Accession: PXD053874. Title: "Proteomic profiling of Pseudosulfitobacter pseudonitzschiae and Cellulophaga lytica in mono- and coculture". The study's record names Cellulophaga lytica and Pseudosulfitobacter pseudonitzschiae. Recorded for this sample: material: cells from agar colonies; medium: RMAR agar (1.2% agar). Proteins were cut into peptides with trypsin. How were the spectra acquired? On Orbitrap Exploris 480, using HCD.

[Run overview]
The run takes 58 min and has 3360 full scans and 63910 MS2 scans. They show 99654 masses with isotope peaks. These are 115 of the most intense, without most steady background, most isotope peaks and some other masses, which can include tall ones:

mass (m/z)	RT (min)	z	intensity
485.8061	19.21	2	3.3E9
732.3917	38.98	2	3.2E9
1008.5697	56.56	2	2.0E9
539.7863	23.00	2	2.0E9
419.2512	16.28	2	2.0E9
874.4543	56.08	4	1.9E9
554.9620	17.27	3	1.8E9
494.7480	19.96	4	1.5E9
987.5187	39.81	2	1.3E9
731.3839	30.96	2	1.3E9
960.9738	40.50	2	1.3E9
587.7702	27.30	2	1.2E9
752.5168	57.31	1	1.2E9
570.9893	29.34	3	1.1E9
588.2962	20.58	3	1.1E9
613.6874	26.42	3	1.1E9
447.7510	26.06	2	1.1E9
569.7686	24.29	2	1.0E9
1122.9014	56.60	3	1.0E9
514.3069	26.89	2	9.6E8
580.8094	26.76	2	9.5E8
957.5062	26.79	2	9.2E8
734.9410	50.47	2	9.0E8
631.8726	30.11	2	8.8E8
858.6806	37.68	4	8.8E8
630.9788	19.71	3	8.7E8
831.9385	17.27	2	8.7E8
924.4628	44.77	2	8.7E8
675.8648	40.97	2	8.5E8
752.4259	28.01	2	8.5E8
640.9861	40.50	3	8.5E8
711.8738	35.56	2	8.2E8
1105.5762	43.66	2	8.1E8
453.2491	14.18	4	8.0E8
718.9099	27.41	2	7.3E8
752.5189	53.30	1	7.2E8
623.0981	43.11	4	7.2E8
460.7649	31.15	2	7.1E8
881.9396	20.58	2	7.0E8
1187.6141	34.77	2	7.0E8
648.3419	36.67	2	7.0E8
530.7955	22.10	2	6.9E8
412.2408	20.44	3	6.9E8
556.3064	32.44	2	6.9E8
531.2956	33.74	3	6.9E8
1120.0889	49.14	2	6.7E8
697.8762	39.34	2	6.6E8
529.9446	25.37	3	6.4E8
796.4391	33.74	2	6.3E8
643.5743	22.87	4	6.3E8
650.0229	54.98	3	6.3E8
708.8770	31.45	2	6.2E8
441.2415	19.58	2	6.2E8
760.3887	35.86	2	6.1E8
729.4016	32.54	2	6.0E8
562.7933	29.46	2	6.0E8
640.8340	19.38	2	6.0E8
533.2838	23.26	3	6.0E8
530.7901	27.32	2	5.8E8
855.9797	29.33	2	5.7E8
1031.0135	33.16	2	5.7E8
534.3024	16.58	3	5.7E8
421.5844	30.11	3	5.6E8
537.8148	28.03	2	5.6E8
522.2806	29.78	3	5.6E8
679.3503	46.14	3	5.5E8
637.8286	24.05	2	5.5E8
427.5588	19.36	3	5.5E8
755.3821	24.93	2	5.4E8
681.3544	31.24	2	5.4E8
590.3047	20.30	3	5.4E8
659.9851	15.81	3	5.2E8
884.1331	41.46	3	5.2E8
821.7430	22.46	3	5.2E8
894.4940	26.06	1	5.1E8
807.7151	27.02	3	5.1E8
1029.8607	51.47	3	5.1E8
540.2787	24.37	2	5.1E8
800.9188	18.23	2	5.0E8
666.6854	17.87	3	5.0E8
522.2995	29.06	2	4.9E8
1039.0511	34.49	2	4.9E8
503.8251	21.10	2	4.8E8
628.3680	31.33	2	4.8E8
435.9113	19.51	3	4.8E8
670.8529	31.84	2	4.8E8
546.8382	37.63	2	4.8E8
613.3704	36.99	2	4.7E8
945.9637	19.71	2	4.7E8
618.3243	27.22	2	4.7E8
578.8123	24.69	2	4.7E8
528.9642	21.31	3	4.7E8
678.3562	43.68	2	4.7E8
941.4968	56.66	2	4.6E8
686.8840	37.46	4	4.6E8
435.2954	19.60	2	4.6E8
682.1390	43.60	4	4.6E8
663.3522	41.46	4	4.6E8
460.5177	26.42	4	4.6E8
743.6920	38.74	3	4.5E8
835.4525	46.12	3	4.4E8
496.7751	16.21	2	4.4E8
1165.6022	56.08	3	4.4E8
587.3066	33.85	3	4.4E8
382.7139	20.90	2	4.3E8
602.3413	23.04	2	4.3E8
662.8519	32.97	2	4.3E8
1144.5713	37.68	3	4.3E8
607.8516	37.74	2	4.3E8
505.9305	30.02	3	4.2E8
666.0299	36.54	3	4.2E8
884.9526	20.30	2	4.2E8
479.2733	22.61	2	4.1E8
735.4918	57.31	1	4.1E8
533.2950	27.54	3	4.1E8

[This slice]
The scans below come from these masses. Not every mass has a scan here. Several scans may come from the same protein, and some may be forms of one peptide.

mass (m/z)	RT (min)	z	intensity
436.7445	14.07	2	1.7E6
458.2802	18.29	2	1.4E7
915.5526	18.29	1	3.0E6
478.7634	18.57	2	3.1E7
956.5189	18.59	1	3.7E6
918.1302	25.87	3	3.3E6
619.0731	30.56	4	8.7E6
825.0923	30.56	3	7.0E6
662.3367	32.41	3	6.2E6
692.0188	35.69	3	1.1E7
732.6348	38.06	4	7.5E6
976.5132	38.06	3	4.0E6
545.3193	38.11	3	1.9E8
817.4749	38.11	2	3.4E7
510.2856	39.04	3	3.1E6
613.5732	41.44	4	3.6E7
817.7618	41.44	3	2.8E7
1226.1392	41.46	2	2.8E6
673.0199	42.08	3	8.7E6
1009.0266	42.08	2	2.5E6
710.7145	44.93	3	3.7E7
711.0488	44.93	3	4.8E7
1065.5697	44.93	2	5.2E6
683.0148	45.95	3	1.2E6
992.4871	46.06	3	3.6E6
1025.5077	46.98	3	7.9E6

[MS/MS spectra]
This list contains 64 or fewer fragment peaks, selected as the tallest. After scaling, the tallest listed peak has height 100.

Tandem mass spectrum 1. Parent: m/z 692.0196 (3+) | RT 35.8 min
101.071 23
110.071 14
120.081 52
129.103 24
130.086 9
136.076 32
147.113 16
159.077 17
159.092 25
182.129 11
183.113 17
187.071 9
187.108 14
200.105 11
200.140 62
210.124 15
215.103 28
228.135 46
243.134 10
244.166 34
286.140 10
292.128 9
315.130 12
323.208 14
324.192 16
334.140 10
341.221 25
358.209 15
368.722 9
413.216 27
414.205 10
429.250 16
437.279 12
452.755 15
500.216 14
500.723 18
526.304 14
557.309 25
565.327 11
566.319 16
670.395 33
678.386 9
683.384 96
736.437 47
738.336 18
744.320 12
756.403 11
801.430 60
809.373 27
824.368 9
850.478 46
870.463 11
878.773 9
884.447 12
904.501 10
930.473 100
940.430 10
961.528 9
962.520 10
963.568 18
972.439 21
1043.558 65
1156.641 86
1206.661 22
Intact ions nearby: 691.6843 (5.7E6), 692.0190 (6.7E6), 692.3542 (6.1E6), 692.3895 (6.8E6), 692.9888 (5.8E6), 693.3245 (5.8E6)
Explained peaks: y1 = 147.113, y3 = 413.216, y4 = 526.304, y6 = 736.437, y6 2+ = 368.722, y7 = 850.478, y8 = 963.568, y10 = 1206.661, y15 2+ = 930.473, b2 = 215.103, b3 = 286.140, y1-H2O = 129.103, y1-NH3 = 130.086, y9-H2O 2+ = 566.319, a2 = 187.108, internal-DAQ = 315.130, Q immonium = 101.071, H immonium = 110.071, Y immonium = 136.076, W immonium = 159.092
Candidates, best first:
#1 VDAQYYQGWINPIIHEK (99%)
Further peaks fit a co-eluting peptide: QVLLEMLQANPK, 2+, precursor 692.39. Ions: b2 = 228.135, y2 = 244.166, b3 = 341.221, y3 = 358.209, y4 = 429.250, y5 = 557.309, y7 = 801.430, y9 = 1043.558, y10 = 1156.641

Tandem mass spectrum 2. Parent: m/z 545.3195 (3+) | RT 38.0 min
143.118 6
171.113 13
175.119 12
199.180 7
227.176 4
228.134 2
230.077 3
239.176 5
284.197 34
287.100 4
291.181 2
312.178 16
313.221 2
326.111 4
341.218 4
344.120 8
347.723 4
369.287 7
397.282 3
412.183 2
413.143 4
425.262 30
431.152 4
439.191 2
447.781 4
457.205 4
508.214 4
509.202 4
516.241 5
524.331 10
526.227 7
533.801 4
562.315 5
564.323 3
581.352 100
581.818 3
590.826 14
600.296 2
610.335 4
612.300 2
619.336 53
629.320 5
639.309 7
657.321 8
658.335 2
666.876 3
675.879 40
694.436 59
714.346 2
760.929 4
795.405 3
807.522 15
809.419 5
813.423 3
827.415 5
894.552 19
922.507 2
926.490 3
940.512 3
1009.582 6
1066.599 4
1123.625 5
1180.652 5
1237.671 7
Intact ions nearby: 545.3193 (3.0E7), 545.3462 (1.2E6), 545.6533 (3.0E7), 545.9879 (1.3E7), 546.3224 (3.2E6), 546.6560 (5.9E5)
Explained peaks: y1 = 175.119, y2 = 312.178, y3 = 425.262, y4 = 524.331, y5 = 581.352, y5 2+ = 291.181, y6 = 694.436, y6 2+ = 347.723, y7 = 807.522, y8 = 894.552, y8 2+ = 447.781, y9 = 1009.582, y10 = 1066.599, y10 2+ = 533.801, y11 = 1123.625, y11 2+ = 562.315, y12 = 1180.652, y12 2+ = 590.826, y13 = 1237.671, y13 2+ = 619.336, y14 2+ = 675.879, y16 2+ = 760.929, b2 = 171.113, b3 = 284.197, b4 = 397.282, b11 = 940.512, y5-NH3 = 564.323, y12-H2O 2+ = 581.818, y13-H2O 2+ = 610.335, y14-H2O 2+ = 666.876, b10-H2O = 809.419, b11-H2O = 922.507, a2 = 143.118, a4 = 369.287, internal-IL-CO = 199.180, internal-IL = 227.176, internal-LGG = 228.134, internal-GGD = 230.077, internal-GGGD = 287.100, internal-GILG = 341.218
Candidates, best first:
#1 LGILGGGGDSLIGVLHR (99%)

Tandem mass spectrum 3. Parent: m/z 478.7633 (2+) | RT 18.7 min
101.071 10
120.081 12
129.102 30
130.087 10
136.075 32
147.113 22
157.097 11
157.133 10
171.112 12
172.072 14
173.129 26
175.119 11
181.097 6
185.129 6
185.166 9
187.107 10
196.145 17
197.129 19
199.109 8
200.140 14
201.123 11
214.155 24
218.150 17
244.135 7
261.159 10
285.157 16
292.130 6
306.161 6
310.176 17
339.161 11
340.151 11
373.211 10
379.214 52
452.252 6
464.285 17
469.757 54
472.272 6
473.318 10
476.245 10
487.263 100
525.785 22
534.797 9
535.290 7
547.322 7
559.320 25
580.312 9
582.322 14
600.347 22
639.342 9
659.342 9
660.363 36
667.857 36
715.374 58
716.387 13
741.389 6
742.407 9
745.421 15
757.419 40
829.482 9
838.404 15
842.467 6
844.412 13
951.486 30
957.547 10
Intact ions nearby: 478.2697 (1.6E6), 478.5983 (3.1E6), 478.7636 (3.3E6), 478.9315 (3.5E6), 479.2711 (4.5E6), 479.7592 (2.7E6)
Explained peaks: y1 = 175.119, y4 = 487.263, y4 2+ = 244.135, y5 = 600.347, y6 = 715.374, b3-NH3 = 340.151, b4-H2O = 452.252, a1 = 101.071, a2 = 214.155, precursor-H2O 2+ = 469.757
Candidates, best first:
#1 QIDIPTNR (99%)

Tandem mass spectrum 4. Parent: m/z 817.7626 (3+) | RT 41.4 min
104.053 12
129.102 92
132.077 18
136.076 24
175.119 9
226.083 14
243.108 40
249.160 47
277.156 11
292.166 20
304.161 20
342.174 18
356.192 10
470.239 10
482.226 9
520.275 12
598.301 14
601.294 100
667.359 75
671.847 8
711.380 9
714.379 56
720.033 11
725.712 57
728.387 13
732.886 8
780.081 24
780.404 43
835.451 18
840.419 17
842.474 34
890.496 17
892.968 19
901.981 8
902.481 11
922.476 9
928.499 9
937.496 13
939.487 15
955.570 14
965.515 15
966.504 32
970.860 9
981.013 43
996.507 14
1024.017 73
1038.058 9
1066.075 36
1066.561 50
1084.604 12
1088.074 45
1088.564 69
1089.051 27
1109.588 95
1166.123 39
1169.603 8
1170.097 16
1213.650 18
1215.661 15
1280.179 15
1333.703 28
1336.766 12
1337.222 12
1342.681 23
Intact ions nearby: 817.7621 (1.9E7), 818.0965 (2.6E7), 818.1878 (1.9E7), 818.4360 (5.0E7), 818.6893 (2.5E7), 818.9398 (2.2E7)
Explained peaks: y1 = 175.119, y2 = 304.161, y5 = 601.294, y6 = 714.379, y7 = 842.474, y8 = 955.570, y9 = 1084.604, y10 = 1213.650, y11 = 1342.681, y11 2+ = 671.847, y12 2+ = 728.387, y14 2+ = 835.451, y15 2+ = 892.968, y16 2+ = 966.504, y17 2+ = 1024.017, y18 2+ = 1088.074, y18 3+ = 725.712, y19 2+ = 1169.603, b2 = 277.156, b4 = 520.275, b8 = 996.507, b9 = 1109.588, b16-H2O 2+ = 965.515, a2 = 249.160, internal-YK = 292.166, Y immonium = 136.076, y19 2+ isotope = 1170.097
Candidates, best first:
#1 IYKDFDTLIEEELKLPAEER (99%)
Further peaks fit a co-eluting peptide: NQVQQLEVISGLSADEAKEQLVNSLKETAK, 4+, precursor 818.19. Ions: b2 = 243.108, b4 = 470.239, b6 = 711.380, b7 = 840.419, y8 = 890.496, b8 = 939.487

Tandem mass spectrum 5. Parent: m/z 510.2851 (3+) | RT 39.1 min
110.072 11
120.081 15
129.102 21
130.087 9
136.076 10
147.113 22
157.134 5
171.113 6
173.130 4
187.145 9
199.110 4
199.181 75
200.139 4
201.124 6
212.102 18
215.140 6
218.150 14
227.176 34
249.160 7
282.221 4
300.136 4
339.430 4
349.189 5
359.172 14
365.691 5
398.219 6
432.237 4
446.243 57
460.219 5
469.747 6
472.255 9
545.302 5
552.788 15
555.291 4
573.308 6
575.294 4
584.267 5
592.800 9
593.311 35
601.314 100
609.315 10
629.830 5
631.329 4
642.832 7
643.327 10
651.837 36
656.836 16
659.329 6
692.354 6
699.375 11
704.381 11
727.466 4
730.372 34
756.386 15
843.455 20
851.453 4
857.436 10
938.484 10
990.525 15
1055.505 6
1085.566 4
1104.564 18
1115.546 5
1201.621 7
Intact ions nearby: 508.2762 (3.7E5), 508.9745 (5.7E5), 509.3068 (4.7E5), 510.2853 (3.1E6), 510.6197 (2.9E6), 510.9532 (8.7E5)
Explained peaks: y1 = 147.113, y2 = 218.150, y3 = 349.189, y4 = 446.243, y5 = 593.311, y6 = 730.372, y6 2+ = 365.691, y7 = 843.455, y8 = 990.525, y9 = 1104.564, y9 2+ = 552.788, y10 = 1201.621, y10 2+ = 601.314, y11 2+ = 651.837, b2 = 227.176, y1-H2O = 129.102, y1-NH3 = 130.087, y2-H2O = 200.139, y2-NH3 = 201.124, y10-NH3 2+ = 592.800, y11-H2O 2+ = 642.832, y11-NH3 2+ = 643.327, y12-H2O 2+ = 699.375, a2 = 199.181, internal-LT-CO = 187.145, internal-PN = 212.102, internal-LT = 215.140, internal-PMA = 300.136, internal-PNF = 359.172, internal-FLH = 398.219, internal-TPNF = 460.219, internal-PNFL = 472.255, internal-PNFLH = 609.315, internal-PNFLHF = 756.386, H immonium = 110.072, F immonium = 120.081
Candidates, best first:
#1 ILTPNFLHFPMAK (99%)

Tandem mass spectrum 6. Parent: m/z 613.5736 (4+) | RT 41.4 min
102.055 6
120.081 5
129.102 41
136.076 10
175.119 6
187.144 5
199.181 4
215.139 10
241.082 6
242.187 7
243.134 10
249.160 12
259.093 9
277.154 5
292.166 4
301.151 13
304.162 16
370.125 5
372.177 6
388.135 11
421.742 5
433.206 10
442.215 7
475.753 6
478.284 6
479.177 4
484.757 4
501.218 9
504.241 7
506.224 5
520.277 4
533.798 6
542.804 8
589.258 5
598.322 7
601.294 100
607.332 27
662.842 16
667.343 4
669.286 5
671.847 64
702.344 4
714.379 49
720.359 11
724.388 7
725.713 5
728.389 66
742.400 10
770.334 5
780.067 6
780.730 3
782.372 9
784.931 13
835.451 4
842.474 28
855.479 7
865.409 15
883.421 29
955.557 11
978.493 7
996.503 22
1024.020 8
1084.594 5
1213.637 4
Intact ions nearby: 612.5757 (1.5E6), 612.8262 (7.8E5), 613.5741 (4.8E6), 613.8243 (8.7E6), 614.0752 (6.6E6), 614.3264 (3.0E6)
Same neutral mass as scan 4, at another charge and at about the same time. Shared peaks include that scan's y8, y9, y10, y11 2+, y12 2+, y14 2+, y17 2+ and y18 3+.
Explained peaks: y1 = 175.119, y2 = 304.162, y3 = 433.206, y4 = 504.241, y5 = 601.294, y5 2+ = 301.151, y6 = 714.379, y7 = 842.474, y7 2+ = 421.742, y8 = 955.557, y8 2+ = 478.284, y9 = 1084.594, y9 2+ = 542.804, y10 = 1213.637, y10 2+ = 607.332, y11 2+ = 671.847, y12 2+ = 728.389, y13 2+ = 784.931, y14 2+ = 835.451, y17 2+ = 1024.020, y18 3+ = 725.713, y19 3+ = 780.067, b2 = 277.154, b4 = 520.277, b5 = 667.343, b6 = 782.372, b7 = 883.421, b7 2+ = 442.215, b8 = 996.503, y9-H2O 2+ = 533.798, y10-H2O 2+ = 598.322, y11-H2O 2+ = 662.842, b7-H2O = 865.409, b8-H2O = 978.493, a2 = 249.160, internal-TL-CO = 187.144, internal-TL = 215.139, internal-EE-H2O = 241.082, internal-LK = 242.187, internal-IE = 243.134, internal-EE = 259.093, internal-YK = 292.166, internal-EEE-H2O = 370.125, internal-IEE = 372.177, internal-EEE = 388.135, internal-DFDT = 479.177, internal-IEEE = 501.218, internal-KDFD = 506.224, E immonium = 102.055, F immonium = 120.081, Y immonium = 136.076
Candidates, best first:
#1 IYKDFDTLIEEELKLPAEER (99%)

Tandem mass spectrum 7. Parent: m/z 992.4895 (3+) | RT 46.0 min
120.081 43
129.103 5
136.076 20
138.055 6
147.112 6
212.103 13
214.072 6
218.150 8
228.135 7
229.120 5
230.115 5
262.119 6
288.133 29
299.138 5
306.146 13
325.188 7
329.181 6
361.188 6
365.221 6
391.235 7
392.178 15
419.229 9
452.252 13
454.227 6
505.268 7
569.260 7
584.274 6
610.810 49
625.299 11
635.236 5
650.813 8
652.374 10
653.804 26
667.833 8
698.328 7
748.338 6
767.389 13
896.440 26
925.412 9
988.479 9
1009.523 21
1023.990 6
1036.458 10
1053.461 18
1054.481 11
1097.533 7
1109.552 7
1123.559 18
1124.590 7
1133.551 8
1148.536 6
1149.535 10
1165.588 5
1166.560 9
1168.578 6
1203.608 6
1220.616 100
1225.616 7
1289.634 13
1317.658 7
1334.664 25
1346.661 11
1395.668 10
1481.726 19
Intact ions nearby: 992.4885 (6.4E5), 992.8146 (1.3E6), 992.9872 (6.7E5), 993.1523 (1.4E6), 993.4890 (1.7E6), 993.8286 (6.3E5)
Explained peaks: y1 = 147.112, y2 = 218.150, y3 = 365.221, y4 = 452.252, y6 = 652.374, y7 = 767.389, y8 = 896.440, y9 = 1009.523, y9 2+ = 505.268, y10 = 1123.559, y11 = 1220.616, y11 2+ = 610.810, y12 = 1334.664, y12 2+ = 667.833, y13 = 1481.726, b3 = 306.146, b4 = 419.229, b8 = 925.412, b9 = 1053.461, b10 = 1166.560, b13 = 1395.668, y1-H2O = 129.103, y11-NH3 = 1203.608, y12-NH3 = 1317.658, b3-H2O = 288.133, b10-H2O = 1148.536, b10-NH3 = 1149.535, a4 = 391.235, internal-NP = 212.103, internal-IN = 228.135, internal-TGA = 230.115, internal-FN = 262.119, internal-PNL = 325.188, internal-TGAV = 329.181, internal-VFN = 361.188, internal-PNLED = 569.260, F immonium = 120.081, Y immonium = 136.076
Candidates, best first:
#1 ASFINDNYQITGAVFNPNLEDSLSFAK (99%)

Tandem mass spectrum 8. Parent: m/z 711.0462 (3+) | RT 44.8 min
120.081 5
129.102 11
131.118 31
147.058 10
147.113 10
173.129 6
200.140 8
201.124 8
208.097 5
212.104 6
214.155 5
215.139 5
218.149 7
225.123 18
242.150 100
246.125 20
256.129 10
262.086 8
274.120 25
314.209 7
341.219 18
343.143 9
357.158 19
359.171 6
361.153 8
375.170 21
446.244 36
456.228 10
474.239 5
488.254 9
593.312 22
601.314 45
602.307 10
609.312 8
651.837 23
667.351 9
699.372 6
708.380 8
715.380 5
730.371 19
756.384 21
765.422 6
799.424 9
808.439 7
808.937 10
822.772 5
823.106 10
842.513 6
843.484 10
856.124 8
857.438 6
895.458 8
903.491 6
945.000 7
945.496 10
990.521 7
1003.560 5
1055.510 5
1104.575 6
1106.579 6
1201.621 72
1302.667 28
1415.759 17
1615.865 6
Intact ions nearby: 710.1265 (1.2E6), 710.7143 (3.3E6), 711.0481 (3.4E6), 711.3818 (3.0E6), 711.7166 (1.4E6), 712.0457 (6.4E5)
Explained peaks: y1 = 147.113, y2 = 218.149, y4 = 446.244, y5 = 593.312, y6 = 730.371, y8 = 990.521, y9 = 1104.575, y10 = 1201.621, y10 2+ = 601.314, y11 = 1302.667, y11 2+ = 651.837, y12 = 1415.759, y12 2+ = 708.380, y14 = 1615.865, y14 2+ = 808.439, y15 2+ = 895.458, y16 2+ = 945.000, b2 = 242.150, b3 = 341.219, b6 = 715.380, y1-H2O = 129.102, y2-H2O = 200.140, y2-NH3 = 201.124, y12-H2O 2+ = 699.372, b2-NH3 = 225.123, a2 = 214.155, internal-PN = 212.104, internal-LT = 215.139, internal-VC[+71.0371]-CO = 246.125, internal-C[+71.0371]S = 262.086, internal-VC[+71.0371] = 274.120, internal-SIL = 314.209, internal-VC[+71.0371]S-H2O = 343.143, internal-C[+71.0371]SI-H2O = 357.158, internal-PNF = 359.171, internal-VC[+71.0371]S = 361.153, internal-C[+71.0371]SI = 375.170, internal-VC[+71.0371]SI = 474.239, internal-C[+71.0371]SIL = 488.254, internal-PNFLH = 609.312, internal-PNFLHF = 756.384, F immonium = 120.081, y14 2+ isotope = 808.937, y16 2+ isotope = 945.496
Candidates, best first:
#1 IQVC[+71.0371]SILTPNFLHFPMAK selected as M+1 (90%)

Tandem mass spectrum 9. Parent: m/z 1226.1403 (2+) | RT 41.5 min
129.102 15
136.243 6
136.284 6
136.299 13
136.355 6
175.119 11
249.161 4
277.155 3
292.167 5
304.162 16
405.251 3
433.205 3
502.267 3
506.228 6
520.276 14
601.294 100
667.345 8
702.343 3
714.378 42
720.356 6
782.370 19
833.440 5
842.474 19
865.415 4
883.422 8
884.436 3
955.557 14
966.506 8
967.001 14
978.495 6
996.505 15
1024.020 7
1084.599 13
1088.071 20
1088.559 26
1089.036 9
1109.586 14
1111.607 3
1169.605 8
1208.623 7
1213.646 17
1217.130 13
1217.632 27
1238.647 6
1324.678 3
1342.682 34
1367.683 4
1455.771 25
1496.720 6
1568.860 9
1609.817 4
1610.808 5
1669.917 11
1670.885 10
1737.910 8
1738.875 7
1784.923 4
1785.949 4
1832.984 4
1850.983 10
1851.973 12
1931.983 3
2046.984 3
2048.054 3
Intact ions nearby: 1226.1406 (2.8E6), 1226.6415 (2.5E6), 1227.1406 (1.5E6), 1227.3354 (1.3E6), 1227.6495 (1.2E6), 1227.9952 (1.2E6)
Same neutral mass as scan 4, in a different charge state and at about the same time. Shared peaks include scan 4's y8, y9, y10, y11, y16 2+, y17 2+, y18 2+ and y19 2+.
Explained peaks: y1 = 175.119, y2 = 304.162, y3 = 433.205, y5 = 601.294, y6 = 714.378, y7 = 842.474, y8 = 955.557, y9 = 1084.599, y10 = 1213.646, y11 = 1342.682, y12 = 1455.771, y13 = 1568.860, y14 = 1669.917, y15 = 1784.923, y16 = 1931.983, y16 2+ = 966.506, y17 2+ = 1024.020, y18 2+ = 1088.071, y19 2+ = 1169.605, b2 = 277.155, b3 = 405.251, b4 = 520.276, b5 = 667.345, b6 = 782.370, b7 = 883.422, b8 = 996.505, b9 = 1109.586, b10 = 1238.647, b11 = 1367.683, b12 = 1496.720, b13 = 1609.817, b14 = 1737.910, b15 = 1850.983, y11-H2O = 1324.678, b4-H2O = 502.267, b7-H2O = 865.415, b8-H2O = 978.495, b15-H2O = 1832.984, a2 = 249.161, precursor-H2O 2+ = 1217.130, precursor-NH3 2+ = 1217.632, internal-YK = 292.167, internal-KDFD = 506.228, y16 2+ isotope = 967.001, b13 isotope = 1610.808, b15 isotope = 1851.973
Candidates, best first:
#1 IYKDFDTLIEEELKLPAEER (99%)

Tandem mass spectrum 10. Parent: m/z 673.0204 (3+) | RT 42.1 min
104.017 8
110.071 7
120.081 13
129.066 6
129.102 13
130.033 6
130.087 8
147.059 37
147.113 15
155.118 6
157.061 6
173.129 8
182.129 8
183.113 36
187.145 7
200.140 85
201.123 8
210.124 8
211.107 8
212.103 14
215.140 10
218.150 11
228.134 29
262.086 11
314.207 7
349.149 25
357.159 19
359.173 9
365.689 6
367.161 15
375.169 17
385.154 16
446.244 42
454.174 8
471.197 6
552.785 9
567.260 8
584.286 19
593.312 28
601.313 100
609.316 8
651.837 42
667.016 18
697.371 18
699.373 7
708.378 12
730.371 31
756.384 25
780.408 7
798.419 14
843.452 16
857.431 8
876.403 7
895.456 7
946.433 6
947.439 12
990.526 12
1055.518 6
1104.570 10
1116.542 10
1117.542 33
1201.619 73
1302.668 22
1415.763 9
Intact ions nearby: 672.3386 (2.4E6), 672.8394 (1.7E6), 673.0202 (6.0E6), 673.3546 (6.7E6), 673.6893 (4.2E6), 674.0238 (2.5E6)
Against scan 5, this peptide measures about 488.21 Da heavier. Shared peaks include scan 5's y6 2+, y7, y8, y9, y9 2+, y10, y10 2+ and y11 2+.
Explained peaks: y1 = 147.113, y2 = 218.150, y4 = 446.244, y5 = 593.312, y6 = 730.371, y6 2+ = 365.689, y7 = 843.452, y8 = 990.526, y9 = 1104.570, y9 2+ = 552.785, y10 = 1201.619, y10 2+ = 601.313, y11 = 1302.668, y11 2+ = 651.837, y12 = 1415.763, y12 2+ = 708.378, y15 2+ = 895.456, b2 = 228.134, y1-H2O = 129.102, y1-NH3 = 130.087, y2-NH3 = 201.123, y12-H2O 2+ = 699.373, b2-H2O = 210.124, b2-NH3 = 211.107, b3-NH3 = 385.154, b4-H2O = 471.197, b5-H2O = 584.286, b6-H2O = 697.371, b7-H2O = 798.419, a2 = 200.140, precursor-H2O 3+ = 667.016, internal-LT-CO = 187.145, internal-PN = 212.103, internal-LT = 215.140, internal-C[+71.0371]S = 262.086, internal-SIL = 314.207, internal-C[+71.0371]SI-H2O = 357.159, internal-PNF = 359.173, internal-C[+71.0371]SI = 375.169, internal-PNFLH = 609.316, internal-PNFLHF = 756.384, H immonium = 110.071, F immonium = 120.081
Candidates, best first:
#1 QVC[+71.0371]SILTPNFLHFPMAK (90%)

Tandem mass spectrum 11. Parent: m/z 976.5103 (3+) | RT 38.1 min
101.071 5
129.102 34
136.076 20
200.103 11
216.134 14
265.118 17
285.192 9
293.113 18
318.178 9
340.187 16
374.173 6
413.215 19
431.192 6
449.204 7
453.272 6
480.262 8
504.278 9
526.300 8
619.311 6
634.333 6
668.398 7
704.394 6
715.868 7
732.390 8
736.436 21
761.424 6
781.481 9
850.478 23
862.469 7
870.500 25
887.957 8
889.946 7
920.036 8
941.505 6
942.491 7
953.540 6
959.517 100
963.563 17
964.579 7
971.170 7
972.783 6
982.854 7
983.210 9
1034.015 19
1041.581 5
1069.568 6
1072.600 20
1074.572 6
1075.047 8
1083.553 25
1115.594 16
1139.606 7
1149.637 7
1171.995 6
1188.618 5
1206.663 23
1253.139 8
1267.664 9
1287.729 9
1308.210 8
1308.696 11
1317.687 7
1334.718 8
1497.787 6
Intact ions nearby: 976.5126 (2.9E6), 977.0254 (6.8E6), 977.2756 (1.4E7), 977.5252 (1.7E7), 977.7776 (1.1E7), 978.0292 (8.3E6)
Relative to scan 1, the neutral mass is about 853.47 Da heavier. Shared peaks include scan 1's y3, y4, y6, y7, y8 and y10. Shifted by that mass: that scan's b3 to 1139.606 (b12 here).
Explained peaks: y3 = 413.215, y4 = 526.300, y6 = 736.436, y7 = 850.478, y8 = 963.563, y9 = 1149.637, y10 = 1206.663, y11 = 1334.718, y12 = 1497.787, b3 = 200.103, b10 = 953.540, b12 = 1139.606, b13 = 1267.664, b13 2+ = 634.333, b14 2+ = 715.868, b17 2+ = 889.946, y1-H2O = 129.102, y11-NH3 = 1317.687, a2 = 101.071, Y immonium = 136.076
Candidates, best first:
#1 AGAIGDIQKVDAQYYQGWINPIIHEK (99%)
Further peaks fit a co-eluting peptide: EYVGLGIKPAKADGNYFQDVPLEISKLPTGSLSVNGK, 4+, precursor 977.03. Ions: b2 = 293.113, y3 = 318.178, b4 = 449.204, y5 = 504.278, b6 = 619.311, y7 = 704.394, b7 = 732.390, y9 = 862.469, y10 = 959.517, y11 = 1072.600, y13 = 1287.729

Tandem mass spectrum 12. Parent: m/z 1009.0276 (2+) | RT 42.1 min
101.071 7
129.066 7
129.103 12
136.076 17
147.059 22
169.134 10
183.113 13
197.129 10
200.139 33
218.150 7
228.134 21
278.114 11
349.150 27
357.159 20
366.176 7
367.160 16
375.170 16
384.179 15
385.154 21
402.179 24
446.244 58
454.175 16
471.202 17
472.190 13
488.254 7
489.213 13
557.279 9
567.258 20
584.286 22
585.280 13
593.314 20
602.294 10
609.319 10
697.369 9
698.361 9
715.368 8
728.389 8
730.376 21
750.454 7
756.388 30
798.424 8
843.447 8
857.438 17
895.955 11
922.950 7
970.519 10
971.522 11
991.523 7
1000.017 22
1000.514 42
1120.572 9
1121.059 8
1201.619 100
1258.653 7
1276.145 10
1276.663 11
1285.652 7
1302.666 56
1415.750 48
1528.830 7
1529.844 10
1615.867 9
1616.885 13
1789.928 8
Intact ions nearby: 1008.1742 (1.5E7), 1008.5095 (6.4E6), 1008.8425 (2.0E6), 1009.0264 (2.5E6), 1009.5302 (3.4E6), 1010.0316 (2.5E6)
Same neutral mass as scan 10, at another charge and at about the same time. Recurring here: that scan's y2, y4, y5, y6, y7, y10, y11 and y12.
Explained peaks: y2 = 218.150, y4 = 446.244, y5 = 593.314, y6 = 730.376, y7 = 843.447, y10 = 1201.619, y11 = 1302.666, y12 = 1415.750, y13 = 1528.830, y14 = 1615.867, y15 = 1789.928, b2 = 228.134, b3 = 402.179, b4 = 489.213, b5 = 602.294, b6 = 715.368, y1-H2O = 129.103, y11-NH3 = 1285.652, b3-NH3 = 385.154, b4-H2O = 471.202, b4-NH3 = 472.190, b5-H2O = 584.286, b5-NH3 = 585.280, b6-H2O = 697.369, b6-NH3 = 698.361, b7-H2O = 798.424, a1 = 101.071, a2 = 200.139, precursor-H2O 2+ = 1000.017, precursor-NH3 2+ = 1000.514, internal-C[+71.0371]SI-H2O = 357.159, internal-C[+71.0371]SI = 375.170, internal-C[+71.0371]SIL = 488.254, internal-PNFLHF = 756.388, y13 isotope = 1529.844
Candidates, best first:
#1 QVC[+71.0371]SILTPNFLHFPMAK (90%)

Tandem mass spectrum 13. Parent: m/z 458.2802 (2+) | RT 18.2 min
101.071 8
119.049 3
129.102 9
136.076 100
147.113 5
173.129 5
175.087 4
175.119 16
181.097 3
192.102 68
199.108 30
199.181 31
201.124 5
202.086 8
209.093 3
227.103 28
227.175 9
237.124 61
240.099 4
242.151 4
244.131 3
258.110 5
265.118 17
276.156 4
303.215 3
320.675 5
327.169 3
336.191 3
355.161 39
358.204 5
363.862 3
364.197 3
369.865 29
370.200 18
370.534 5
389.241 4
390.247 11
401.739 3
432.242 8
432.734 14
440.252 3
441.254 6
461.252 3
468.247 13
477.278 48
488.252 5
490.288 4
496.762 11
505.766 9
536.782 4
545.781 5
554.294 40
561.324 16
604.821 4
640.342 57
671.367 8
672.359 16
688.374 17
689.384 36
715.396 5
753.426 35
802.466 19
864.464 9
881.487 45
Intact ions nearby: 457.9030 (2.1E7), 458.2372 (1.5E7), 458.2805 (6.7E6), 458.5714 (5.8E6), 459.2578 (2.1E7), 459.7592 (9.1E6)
Explained peaks: y1 = 147.113, y2 = 276.156, y3 = 389.241, y4 = 490.288, y5 = 561.324, y6 = 689.384, y7 = 802.466, y7 2+ = 401.739, b2 = 227.175, y1-H2O = 129.102, y6-H2O = 671.367, y6-NH3 = 672.359, y6-H2O 2+ = 336.191, a2 = 199.181, Q immonium = 101.071
Candidates, best first:
#1 ILQATLEK (99%)
Further peaks fit a co-eluting peptide: YTPEQLYSSKR, 3+, precursor 457.90. Ions: y1 = 175.119, b2 = 265.118, y2 = 303.215, y3 = 390.247, y4 = 477.278, y5 = 640.342, y6 = 753.426, y7 = 881.487

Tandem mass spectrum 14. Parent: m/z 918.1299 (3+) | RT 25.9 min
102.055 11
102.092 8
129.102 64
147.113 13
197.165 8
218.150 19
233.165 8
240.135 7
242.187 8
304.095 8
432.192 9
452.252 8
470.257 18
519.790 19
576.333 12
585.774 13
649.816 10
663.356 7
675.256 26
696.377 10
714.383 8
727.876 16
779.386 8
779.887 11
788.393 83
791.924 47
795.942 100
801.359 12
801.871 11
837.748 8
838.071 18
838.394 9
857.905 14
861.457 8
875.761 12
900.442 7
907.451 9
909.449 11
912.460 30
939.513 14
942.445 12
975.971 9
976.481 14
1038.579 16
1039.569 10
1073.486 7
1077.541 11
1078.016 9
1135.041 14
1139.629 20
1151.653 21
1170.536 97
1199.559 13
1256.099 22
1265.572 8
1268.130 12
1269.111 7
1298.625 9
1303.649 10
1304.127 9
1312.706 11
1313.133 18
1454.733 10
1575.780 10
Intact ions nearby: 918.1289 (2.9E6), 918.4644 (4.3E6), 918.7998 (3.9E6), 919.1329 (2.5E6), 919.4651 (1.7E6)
Explained peaks: y1 = 147.113, y2 = 218.150, y8 = 942.445, y9 = 1073.486, y10 = 1170.536, y10 2+ = 585.774, y11 = 1298.625, y11 2+ = 649.816, y13 2+ = 801.359, y14 2+ = 857.905, y15 2+ = 907.451, y16 2+ = 975.971, y18 2+ = 1078.016, y19 2+ = 1135.041, y20 2+ = 1199.559, y21 2+ = 1256.099, b2 = 242.187, b8 = 939.513, b8 2+ = 470.257, b9 = 1038.579, b9 2+ = 519.790, b10 = 1151.653, b10 2+ = 576.333, b11 2+ = 663.356, b12 = 1454.733, b12 2+ = 727.876, b13 2+ = 791.924, b21 2+ = 1268.130, b22 2+ = 1303.649, y1-H2O = 129.102, y22-NH3 2+ = 1304.127, precursor-NH3 3+ = 912.460, internal-C[+71.0371]E = 304.095, internal-C[+71.0371]EK = 432.192, E immonium = 102.055, y16 2+ isotope = 976.481
Candidates, best first:
#1 KLLENGFHVIC[+71.0371]EKPMTTTYEEAK (90%)

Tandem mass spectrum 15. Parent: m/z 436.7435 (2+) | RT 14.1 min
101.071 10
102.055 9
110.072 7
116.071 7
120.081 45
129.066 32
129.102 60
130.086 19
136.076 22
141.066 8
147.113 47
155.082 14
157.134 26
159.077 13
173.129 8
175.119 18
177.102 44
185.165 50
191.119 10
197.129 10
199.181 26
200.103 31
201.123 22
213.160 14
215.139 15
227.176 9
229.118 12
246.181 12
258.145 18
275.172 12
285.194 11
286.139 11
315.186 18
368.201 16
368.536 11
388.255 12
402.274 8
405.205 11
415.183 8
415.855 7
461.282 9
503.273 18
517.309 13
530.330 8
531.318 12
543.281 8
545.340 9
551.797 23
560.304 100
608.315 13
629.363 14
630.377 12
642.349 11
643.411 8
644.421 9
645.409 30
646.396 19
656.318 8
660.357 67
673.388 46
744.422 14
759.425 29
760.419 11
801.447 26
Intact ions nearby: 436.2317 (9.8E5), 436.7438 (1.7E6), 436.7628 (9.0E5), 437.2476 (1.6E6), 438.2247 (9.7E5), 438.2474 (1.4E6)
Explained peaks: y1 = 147.113, y2 = 275.172, y3 = 388.255, y5 = 560.304, y6 = 673.388, y7 = 744.422, y8 = 801.447, b2 = 129.066, b3 = 200.103, y1-H2O = 129.102, y1-NH3 = 130.086, y2-NH3 = 258.145, y5-NH3 = 543.281, a2 = 101.071, internal-IGD = 286.139
Candidates, best first:
#1 AGAIGDIQK (90%)

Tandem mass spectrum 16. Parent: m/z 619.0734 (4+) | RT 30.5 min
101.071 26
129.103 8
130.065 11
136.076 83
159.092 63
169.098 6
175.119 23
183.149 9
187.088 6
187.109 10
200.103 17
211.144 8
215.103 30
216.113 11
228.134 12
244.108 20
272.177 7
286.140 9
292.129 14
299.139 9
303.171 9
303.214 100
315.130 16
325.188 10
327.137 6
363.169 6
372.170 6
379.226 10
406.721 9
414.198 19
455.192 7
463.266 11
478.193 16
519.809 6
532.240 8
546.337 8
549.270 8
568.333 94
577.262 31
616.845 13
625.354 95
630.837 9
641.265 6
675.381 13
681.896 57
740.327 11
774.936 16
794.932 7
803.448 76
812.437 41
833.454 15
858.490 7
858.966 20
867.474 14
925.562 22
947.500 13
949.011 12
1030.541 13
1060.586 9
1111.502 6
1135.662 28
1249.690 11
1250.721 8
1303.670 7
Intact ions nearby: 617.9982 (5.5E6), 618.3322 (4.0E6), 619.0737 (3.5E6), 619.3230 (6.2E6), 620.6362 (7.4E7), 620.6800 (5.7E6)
Against scan 1, the neutral mass is about 399.23 Da heavier. Shared peaks include scan 1's b2 and b3. Shifted by that mass, divided by the ion's charge: scan 1's y1 to 546.337 (y4 here), y3 to 812.437 (y6 here), y6 to 1135.662 (y9 here), y6 2+ to 568.333 (y9 2+ here), y7 to 1249.690 (y10 here).
Explained peaks: y1 = 175.119, y2 = 303.214, y4 = 546.337, y5 = 675.381, y6 = 812.437, y6 2+ = 406.721, y7 2+ = 463.266, y8 2+ = 519.809, y9 = 1135.662, y9 2+ = 568.333, y9 3+ = 379.226, y10 = 1249.690, y10 2+ = 625.354, y11 2+ = 681.896, y12 2+ = 774.936, y13 2+ = 803.448, y14 2+ = 867.474, y15 2+ = 949.011, y16 2+ = 1030.541, b2 = 215.103, b3 = 286.140, b4 = 414.198, b5 = 577.262, b6 = 740.327, y10-NH3 2+ = 616.845, y13-NH3 2+ = 794.932, y14-NH3 2+ = 858.966, a2 = 187.109, a5 = 549.270, internal-PI-CO = 183.149, internal-AQ = 200.103, internal-PI = 211.144, internal-GW-CO = 216.113, internal-IN = 228.134, internal-GW = 244.108, internal-QY = 292.129, internal-YY-CO = 299.139, internal-DAQ = 315.130, internal-INP = 325.188, internal-YY = 327.137, internal-AQY = 363.169, internal-QGW = 372.170, internal-QYY = 455.192, internal-DAQY = 478.193, Q immonium = 101.071, Y immonium = 136.076, W immonium = 159.092
Candidates, best first:
#1 VDAQYYQGWINPIIHEKDKR (99%)

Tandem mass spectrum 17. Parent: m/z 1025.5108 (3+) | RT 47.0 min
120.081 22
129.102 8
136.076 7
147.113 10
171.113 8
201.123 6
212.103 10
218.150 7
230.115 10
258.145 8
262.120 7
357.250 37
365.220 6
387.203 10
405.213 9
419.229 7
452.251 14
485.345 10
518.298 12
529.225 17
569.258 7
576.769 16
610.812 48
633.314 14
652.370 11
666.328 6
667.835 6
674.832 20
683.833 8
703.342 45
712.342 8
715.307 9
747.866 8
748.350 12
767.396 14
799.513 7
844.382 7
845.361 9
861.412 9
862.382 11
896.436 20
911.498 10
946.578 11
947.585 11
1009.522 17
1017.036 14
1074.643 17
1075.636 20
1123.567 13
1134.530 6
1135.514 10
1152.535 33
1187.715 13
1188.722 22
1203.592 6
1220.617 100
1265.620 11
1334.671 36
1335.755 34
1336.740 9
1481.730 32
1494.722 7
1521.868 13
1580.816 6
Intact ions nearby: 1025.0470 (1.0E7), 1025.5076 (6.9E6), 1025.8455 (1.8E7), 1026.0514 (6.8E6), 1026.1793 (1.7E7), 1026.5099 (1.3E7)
Against scan 7, this peptide measures about 99.06 Da heavier. The peaks in common include scan 7's y8, y9, y10, y11, y11 2+, y12, y12 2+ and y13. Shifted by that mass: that scan's b3 to 405.213 (b4 here), b4 to 518.298 (b5 here), b9 to 1152.535 (b10 here), b10 to 1265.620 (b11 here), b13 to 1494.722 (b14 here).
Explained peaks: y1 = 147.113, y2 = 218.150, y3 = 365.220, y4 = 452.251, y6 = 652.370, y7 = 767.396, y8 = 896.436, y9 = 1009.522, y10 = 1123.567, y11 = 1220.617, y11 2+ = 610.812, y12 = 1334.671, y12 2+ = 667.835, y13 = 1481.730, b2 = 171.113, b3 = 258.145, b4 = 405.213, b5 = 518.298, b8 = 861.412, b10 = 1152.535, b11 = 1265.620, b14 = 1494.722, y1-H2O = 129.102, y2-NH3 = 201.123, y11-NH3 = 1203.592, b4-H2O = 387.203, b8-NH3 = 844.382, b10-H2O = 1134.530, b10-NH3 = 1135.514, internal-NP = 212.103, internal-TGA = 230.115, internal-FN = 262.120, internal-ASFI = 419.229, internal-PNLED = 569.258, F immonium = 120.081, Y immonium = 136.076
Candidates, best first:
#1 VASFINDNYQITGAVFNPNLEDSLSFAK (99%)
Further peaks fit a co-eluting peptide: DLGNEWFIQFSNLKPLK, 2+, precursor 1025.04. Ions: y3 = 357.250, y4 = 485.345, b5 = 529.225, b6 = 715.307, y8 = 946.578, y10 = 1187.715

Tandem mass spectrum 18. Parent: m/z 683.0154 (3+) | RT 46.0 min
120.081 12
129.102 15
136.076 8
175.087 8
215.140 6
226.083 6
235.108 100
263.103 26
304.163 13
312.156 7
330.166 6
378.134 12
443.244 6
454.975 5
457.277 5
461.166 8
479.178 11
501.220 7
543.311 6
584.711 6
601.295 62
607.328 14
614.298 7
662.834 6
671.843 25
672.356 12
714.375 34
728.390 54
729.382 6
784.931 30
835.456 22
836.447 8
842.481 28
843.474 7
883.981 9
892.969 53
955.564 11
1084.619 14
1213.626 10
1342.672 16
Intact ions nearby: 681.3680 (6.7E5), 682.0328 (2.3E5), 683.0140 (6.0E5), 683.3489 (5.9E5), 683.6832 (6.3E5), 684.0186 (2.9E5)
Compared with scan 6, this peptide measures about 404.24 Da lighter. The peaks in common include scan 6's y7, y8, y10, y10 2+, y11 2+, y12 2+, y13 2+ and y14 2+. Moved by the same mass: that scan's b5 to 263.103 (b2 here), b6 to 378.134 (b3 here), b7 to 479.178 (b4 here).
Explained peaks: y2 = 304.163, y5 = 601.295, y6 = 714.375, y7 = 842.481, y8 = 955.564, y10 = 1213.626, y10 2+ = 607.328, y11 = 1342.672, y11 2+ = 671.843, y12 2+ = 728.390, y13 2+ = 784.931, y14 2+ = 835.456, y15 2+ = 892.969, b2 = 263.103, b3 = 378.134, b4 = 479.178, y11-H2O 2+ = 662.834, b4-H2O = 461.166, a2 = 235.108, internal-TL = 215.140, internal-DTL-H2O = 312.156, internal-DTL = 330.166, internal-IEEE = 501.220, F immonium = 120.081
Candidates, best first:
#1 DFDTLIEEELKLPAEER (99%)

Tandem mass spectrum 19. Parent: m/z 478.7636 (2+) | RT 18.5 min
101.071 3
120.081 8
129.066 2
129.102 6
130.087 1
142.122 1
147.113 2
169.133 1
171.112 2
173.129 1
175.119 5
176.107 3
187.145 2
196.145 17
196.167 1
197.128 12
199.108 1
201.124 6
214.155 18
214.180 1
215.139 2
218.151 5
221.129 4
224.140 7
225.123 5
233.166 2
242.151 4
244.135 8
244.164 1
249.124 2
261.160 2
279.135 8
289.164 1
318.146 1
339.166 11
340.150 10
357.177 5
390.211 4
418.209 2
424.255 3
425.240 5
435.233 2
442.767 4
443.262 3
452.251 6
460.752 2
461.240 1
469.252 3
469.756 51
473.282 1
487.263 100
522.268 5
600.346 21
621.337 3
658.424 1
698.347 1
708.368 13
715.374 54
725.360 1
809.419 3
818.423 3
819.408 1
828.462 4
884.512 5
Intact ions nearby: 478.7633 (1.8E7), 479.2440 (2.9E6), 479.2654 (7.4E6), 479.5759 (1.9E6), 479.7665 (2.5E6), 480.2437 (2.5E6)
Same precursor as scan 3 and at about the same time. Shared peaks include scan 3's y1, y4, y4 2+, y5 and y6.
Explained peaks: y1 = 175.119, y2 = 289.164, y3 = 390.211, y4 = 487.263, y4 2+ = 244.135, y5 = 600.346, y6 = 715.374, y7 = 828.462, b2 = 242.151, b3 = 357.177, y4-H2O = 469.252, y6-NH3 = 698.347, b2-H2O = 224.140, b2-NH3 = 225.123, b3-H2O = 339.166, b3-NH3 = 340.150, b4-H2O = 452.251, a1 = 101.071, a2 = 214.155, precursor-H2O 2+ = 469.756, internal-PT-CO = 171.112, internal-PT = 199.108
Candidates, best first:
#1 QIDIPTNR (99%)

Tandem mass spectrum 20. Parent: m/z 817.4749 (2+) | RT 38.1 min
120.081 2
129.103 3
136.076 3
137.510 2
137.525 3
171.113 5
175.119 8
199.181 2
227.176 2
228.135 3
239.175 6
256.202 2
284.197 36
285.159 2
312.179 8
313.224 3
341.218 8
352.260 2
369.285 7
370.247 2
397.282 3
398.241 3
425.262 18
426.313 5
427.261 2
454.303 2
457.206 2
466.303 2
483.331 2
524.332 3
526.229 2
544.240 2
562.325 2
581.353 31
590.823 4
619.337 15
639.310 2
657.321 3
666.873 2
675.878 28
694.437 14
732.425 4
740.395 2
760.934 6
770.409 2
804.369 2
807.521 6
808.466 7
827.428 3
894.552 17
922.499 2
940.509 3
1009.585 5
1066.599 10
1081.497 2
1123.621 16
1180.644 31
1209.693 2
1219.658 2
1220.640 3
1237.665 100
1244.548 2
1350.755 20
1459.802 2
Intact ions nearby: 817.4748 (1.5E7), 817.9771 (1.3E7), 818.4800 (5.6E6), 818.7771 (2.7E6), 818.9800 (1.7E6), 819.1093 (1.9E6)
The same neutral mass as scan 2, in a different charge state and at about the same time. The peaks in common include that scan's y10, y11, y12, y12 2+, y13, y13 2+, y14 2+ and y16 2+.
Explained peaks: y1 = 175.119, y2 = 312.179, y3 = 425.262, y4 = 524.332, y5 = 581.353, y6 = 694.437, y7 = 807.521, y8 = 894.552, y9 = 1009.585, y10 = 1066.599, y11 = 1123.621, y12 = 1180.644, y12 2+ = 590.823, y13 = 1237.665, y13 2+ = 619.337, y14 = 1350.755, y14 2+ = 675.878, y15 2+ = 732.425, y16 2+ = 760.934, b2 = 171.113, b3 = 284.197, b4 = 397.282, b5 = 454.303, b9 = 740.395, b10 = 827.428, b11 = 940.509, b14 = 1209.693, y13-H2O = 1219.658, y13-NH3 = 1220.640, y14-H2O 2+ = 666.873, b11-H2O = 922.499, a3 = 256.202, a4 = 369.285, precursor-H2O 2+ = 808.466, internal-IL-CO = 199.181, internal-IL = 227.176, internal-LGG = 228.135, internal-LGGG = 285.159, internal-GILG = 341.218
Candidates, best first:
#1 LGILGGGGDSLIGVLHR (99%)

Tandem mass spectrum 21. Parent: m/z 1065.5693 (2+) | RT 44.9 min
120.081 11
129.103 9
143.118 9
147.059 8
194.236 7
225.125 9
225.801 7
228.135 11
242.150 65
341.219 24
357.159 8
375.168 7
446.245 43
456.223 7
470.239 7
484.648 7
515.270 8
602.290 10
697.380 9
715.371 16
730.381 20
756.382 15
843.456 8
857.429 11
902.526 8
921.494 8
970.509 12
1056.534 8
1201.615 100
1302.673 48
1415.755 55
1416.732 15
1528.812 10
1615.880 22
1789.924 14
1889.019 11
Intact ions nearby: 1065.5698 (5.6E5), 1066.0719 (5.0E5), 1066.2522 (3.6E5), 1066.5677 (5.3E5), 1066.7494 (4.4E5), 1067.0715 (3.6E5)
Relative to scan 12, this peptide measures about 113.08 Da heavier. Shared peaks include scan 12's y6, y7, y10, y11, y12, y13, y14 and y15. Moved by the same mass: that scan's b2 to 341.219 (b3 here), b3 to 515.270 (b4 here), b4 to 602.290 (b5 here), b5 to 715.371 (b6 here).
Explained peaks: y4 = 446.245, y6 = 730.381, y7 = 843.456, y10 = 1201.615, y11 = 1302.673, y12 = 1415.755, y13 = 1528.812, y14 = 1615.880, y15 = 1789.924, b2 = 242.150, b3 = 341.219, b4 = 515.270, b5 = 602.290, b6 = 715.371, y1-H2O = 129.103, b2-NH3 = 225.125, b6-H2O = 697.380, internal-QV = 228.135, internal-C[+71.0371]SI-H2O = 357.159, internal-C[+71.0371]SI = 375.168, internal-PNFLHF = 756.382, F immonium = 120.081
Candidates, best first:
#1 IQVC[+71.0371]SILTPNFLHFPMAK (90%)

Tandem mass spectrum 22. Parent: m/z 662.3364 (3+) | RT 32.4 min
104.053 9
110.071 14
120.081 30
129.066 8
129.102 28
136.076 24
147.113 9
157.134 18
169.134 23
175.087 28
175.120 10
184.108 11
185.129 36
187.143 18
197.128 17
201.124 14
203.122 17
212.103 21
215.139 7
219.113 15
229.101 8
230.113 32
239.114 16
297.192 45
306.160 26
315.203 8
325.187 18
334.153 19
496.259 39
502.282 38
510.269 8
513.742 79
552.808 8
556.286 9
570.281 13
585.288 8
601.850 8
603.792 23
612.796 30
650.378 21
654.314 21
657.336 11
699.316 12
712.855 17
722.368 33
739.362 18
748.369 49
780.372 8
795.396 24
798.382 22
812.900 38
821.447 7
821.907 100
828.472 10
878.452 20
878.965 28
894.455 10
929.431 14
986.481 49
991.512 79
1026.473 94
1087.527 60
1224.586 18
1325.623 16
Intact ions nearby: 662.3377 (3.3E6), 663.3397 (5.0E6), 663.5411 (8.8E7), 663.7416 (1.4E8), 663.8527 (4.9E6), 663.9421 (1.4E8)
Explained peaks: y1 = 175.120, y4 = 502.282, y6 = 722.368, y8 = 986.481, y9 = 1087.527, y10 = 1224.586, y10 2+ = 612.796, y11 = 1325.623, y12 2+ = 712.855, y13 2+ = 748.369, y14 2+ = 821.907, y15 2+ = 878.452, b2 = 129.066, b3 = 230.113, y10-H2O 2+ = 603.792, y11-H2O 2+ = 654.314, y13-H2O 2+ = 739.362, y14-H2O 2+ = 812.900, b3-H2O = 212.103, b4-H2O = 325.187, internal-TI-CO = 187.143, internal-TI-H2O = 197.128, internal-VT = 201.124, internal-TI = 215.139, internal-FA = 219.113, internal-PM = 229.101, internal-TH = 239.114, M immonium = 104.053, H immonium = 110.071, F immonium = 120.081, Y immonium = 136.076
Candidates, best first:
#1 AGTIFAVTHTYTGYPMVR (99%)

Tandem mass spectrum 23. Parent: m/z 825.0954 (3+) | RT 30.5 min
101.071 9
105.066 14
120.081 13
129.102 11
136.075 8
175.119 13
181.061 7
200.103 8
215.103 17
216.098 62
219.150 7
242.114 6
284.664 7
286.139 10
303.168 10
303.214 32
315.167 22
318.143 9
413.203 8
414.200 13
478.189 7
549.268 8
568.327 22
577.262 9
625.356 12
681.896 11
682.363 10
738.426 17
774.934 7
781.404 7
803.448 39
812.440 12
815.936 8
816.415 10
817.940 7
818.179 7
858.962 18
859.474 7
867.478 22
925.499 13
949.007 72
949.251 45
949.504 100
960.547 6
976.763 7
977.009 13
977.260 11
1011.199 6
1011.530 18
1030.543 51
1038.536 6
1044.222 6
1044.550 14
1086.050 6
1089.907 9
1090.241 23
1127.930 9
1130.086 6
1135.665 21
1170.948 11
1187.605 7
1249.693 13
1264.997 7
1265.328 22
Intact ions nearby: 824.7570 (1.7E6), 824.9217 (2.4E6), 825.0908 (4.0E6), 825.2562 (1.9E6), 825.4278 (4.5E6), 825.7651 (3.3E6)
Same neutral mass as scan 16, in a different charge state and at about the same time. The peaks in common include that scan's y10, y10 2+, y11 2+, y12 2+, y13 2+, y14 2+, y15 2+ and y16 2+.
Explained peaks: y1 = 175.119, y2 = 303.214, y6 = 812.440, y9 = 1135.665, y9 2+ = 568.327, y10 = 1249.693, y10 2+ = 625.356, y11 2+ = 681.896, y12 2+ = 774.934, y13 2+ = 803.448, y14 2+ = 867.478, y15 2+ = 949.007, y16 2+ = 1030.543, y18 2+ = 1130.086, y19 2+ = 1187.605, b2 = 215.103, b3 = 286.139, b4 = 414.200, b5 = 577.262, y14-NH3 2+ = 858.962, a5 = 549.268, internal-AQ = 200.103, Q immonium = 101.071, Y immonium = 136.075, y15 2+ isotope = 949.504
Candidates, best first:
#1 VDAQYYQGWINPIIHEKDKR (99%)

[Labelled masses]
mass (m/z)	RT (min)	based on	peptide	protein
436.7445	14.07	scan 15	AGAIGDIQK	Oxidoreductase domain protein (F0RAT3)
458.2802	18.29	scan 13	ILQATLEK	Oxidoreductase domain protein (F0RAT3)
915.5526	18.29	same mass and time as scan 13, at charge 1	ILQATLEK	Oxidoreductase domain protein (F0RAT3)
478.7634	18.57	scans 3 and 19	QIDIPTNR	Oxidoreductase domain protein (F0RAT3)
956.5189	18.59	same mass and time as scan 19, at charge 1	QIDIPTNR	Oxidoreductase domain protein (F0RAT3)
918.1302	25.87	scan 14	KLLENGFHVIC[+71.0371]EKPMTTTYEEAK	Oxidoreductase domain protein (F0RAT3)
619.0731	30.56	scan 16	VDAQYYQGWINPIIHEKDKR	Oxidoreductase domain protein (F0RAT3)
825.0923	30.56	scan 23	VDAQYYQGWINPIIHEKDKR	Oxidoreductase domain protein (F0RAT3)
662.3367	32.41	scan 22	AGTIFAVTHTYTGYPMVR	Oxidoreductase domain protein (F0RAT3)
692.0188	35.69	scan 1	VDAQYYQGWINPIIHEK	Oxidoreductase domain protein (F0RAT3)
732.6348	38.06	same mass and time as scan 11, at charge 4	AGAIGDIQKVDAQYYQGWINPIIHEK	Oxidoreductase domain protein (F0RAT3)
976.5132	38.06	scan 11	AGAIGDIQKVDAQYYQGWINPIIHEK	Oxidoreductase domain protein (F0RAT3)
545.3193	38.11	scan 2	LGILGGGGDSLIGVLHR	Oxidoreductase domain protein (F0RAT3)
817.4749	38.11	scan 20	LGILGGGGDSLIGVLHR	Oxidoreductase domain protein (F0RAT3)
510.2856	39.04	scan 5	ILTPNFLHFPMAK	Oxidoreductase domain protein (F0RAT3)
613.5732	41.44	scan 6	IYKDFDTLIEEELKLPAEER	Oxidoreductase domain protein (F0RAT3)
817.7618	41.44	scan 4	IYKDFDTLIEEELKLPAEER	Oxidoreductase domain protein (F0RAT3)
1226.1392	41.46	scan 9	IYKDFDTLIEEELKLPAEER	Oxidoreductase domain protein (F0RAT3)
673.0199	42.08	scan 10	QVC[+71.0371]SILTPNFLHFPMAK	Oxidoreductase domain protein (F0RAT3)
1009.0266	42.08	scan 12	QVC[+71.0371]SILTPNFLHFPMAK	Oxidoreductase domain protein (F0RAT3)
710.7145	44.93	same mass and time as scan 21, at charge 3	IQVC[+71.0371]SILTPNFLHFPMAK	Oxidoreductase domain protein (F0RAT3)
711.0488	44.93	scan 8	IQVC[+71.0371]SILTPNFLHFPMAK selected as M+1	Oxidoreductase domain protein (F0RAT3)
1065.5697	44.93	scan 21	IQVC[+71.0371]SILTPNFLHFPMAK	Oxidoreductase domain protein (F0RAT3)
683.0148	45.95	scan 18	DFDTLIEEELKLPAEER	Oxidoreductase domain protein (F0RAT3)
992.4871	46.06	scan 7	ASFINDNYQITGAVFNPNLEDSLSFAK	Oxidoreductase domain protein (F0RAT3)
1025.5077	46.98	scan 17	VASFINDNYQITGAVFNPNLEDSLSFAK	Oxidoreductase domain protein (F0RAT3)

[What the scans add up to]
- Scans 1, 2, 3, 4, 5, 6, 7, 8, 9, 10, 11, 12, 13, 14, 15, 16, 17, 18, 19, 20, 21, 22 and 23: 16 peptides of Oxidoreductase domain protein (Celly_1665, F0RAT3). These scans cover residues 7-146 and 154-182 of its 378 residues.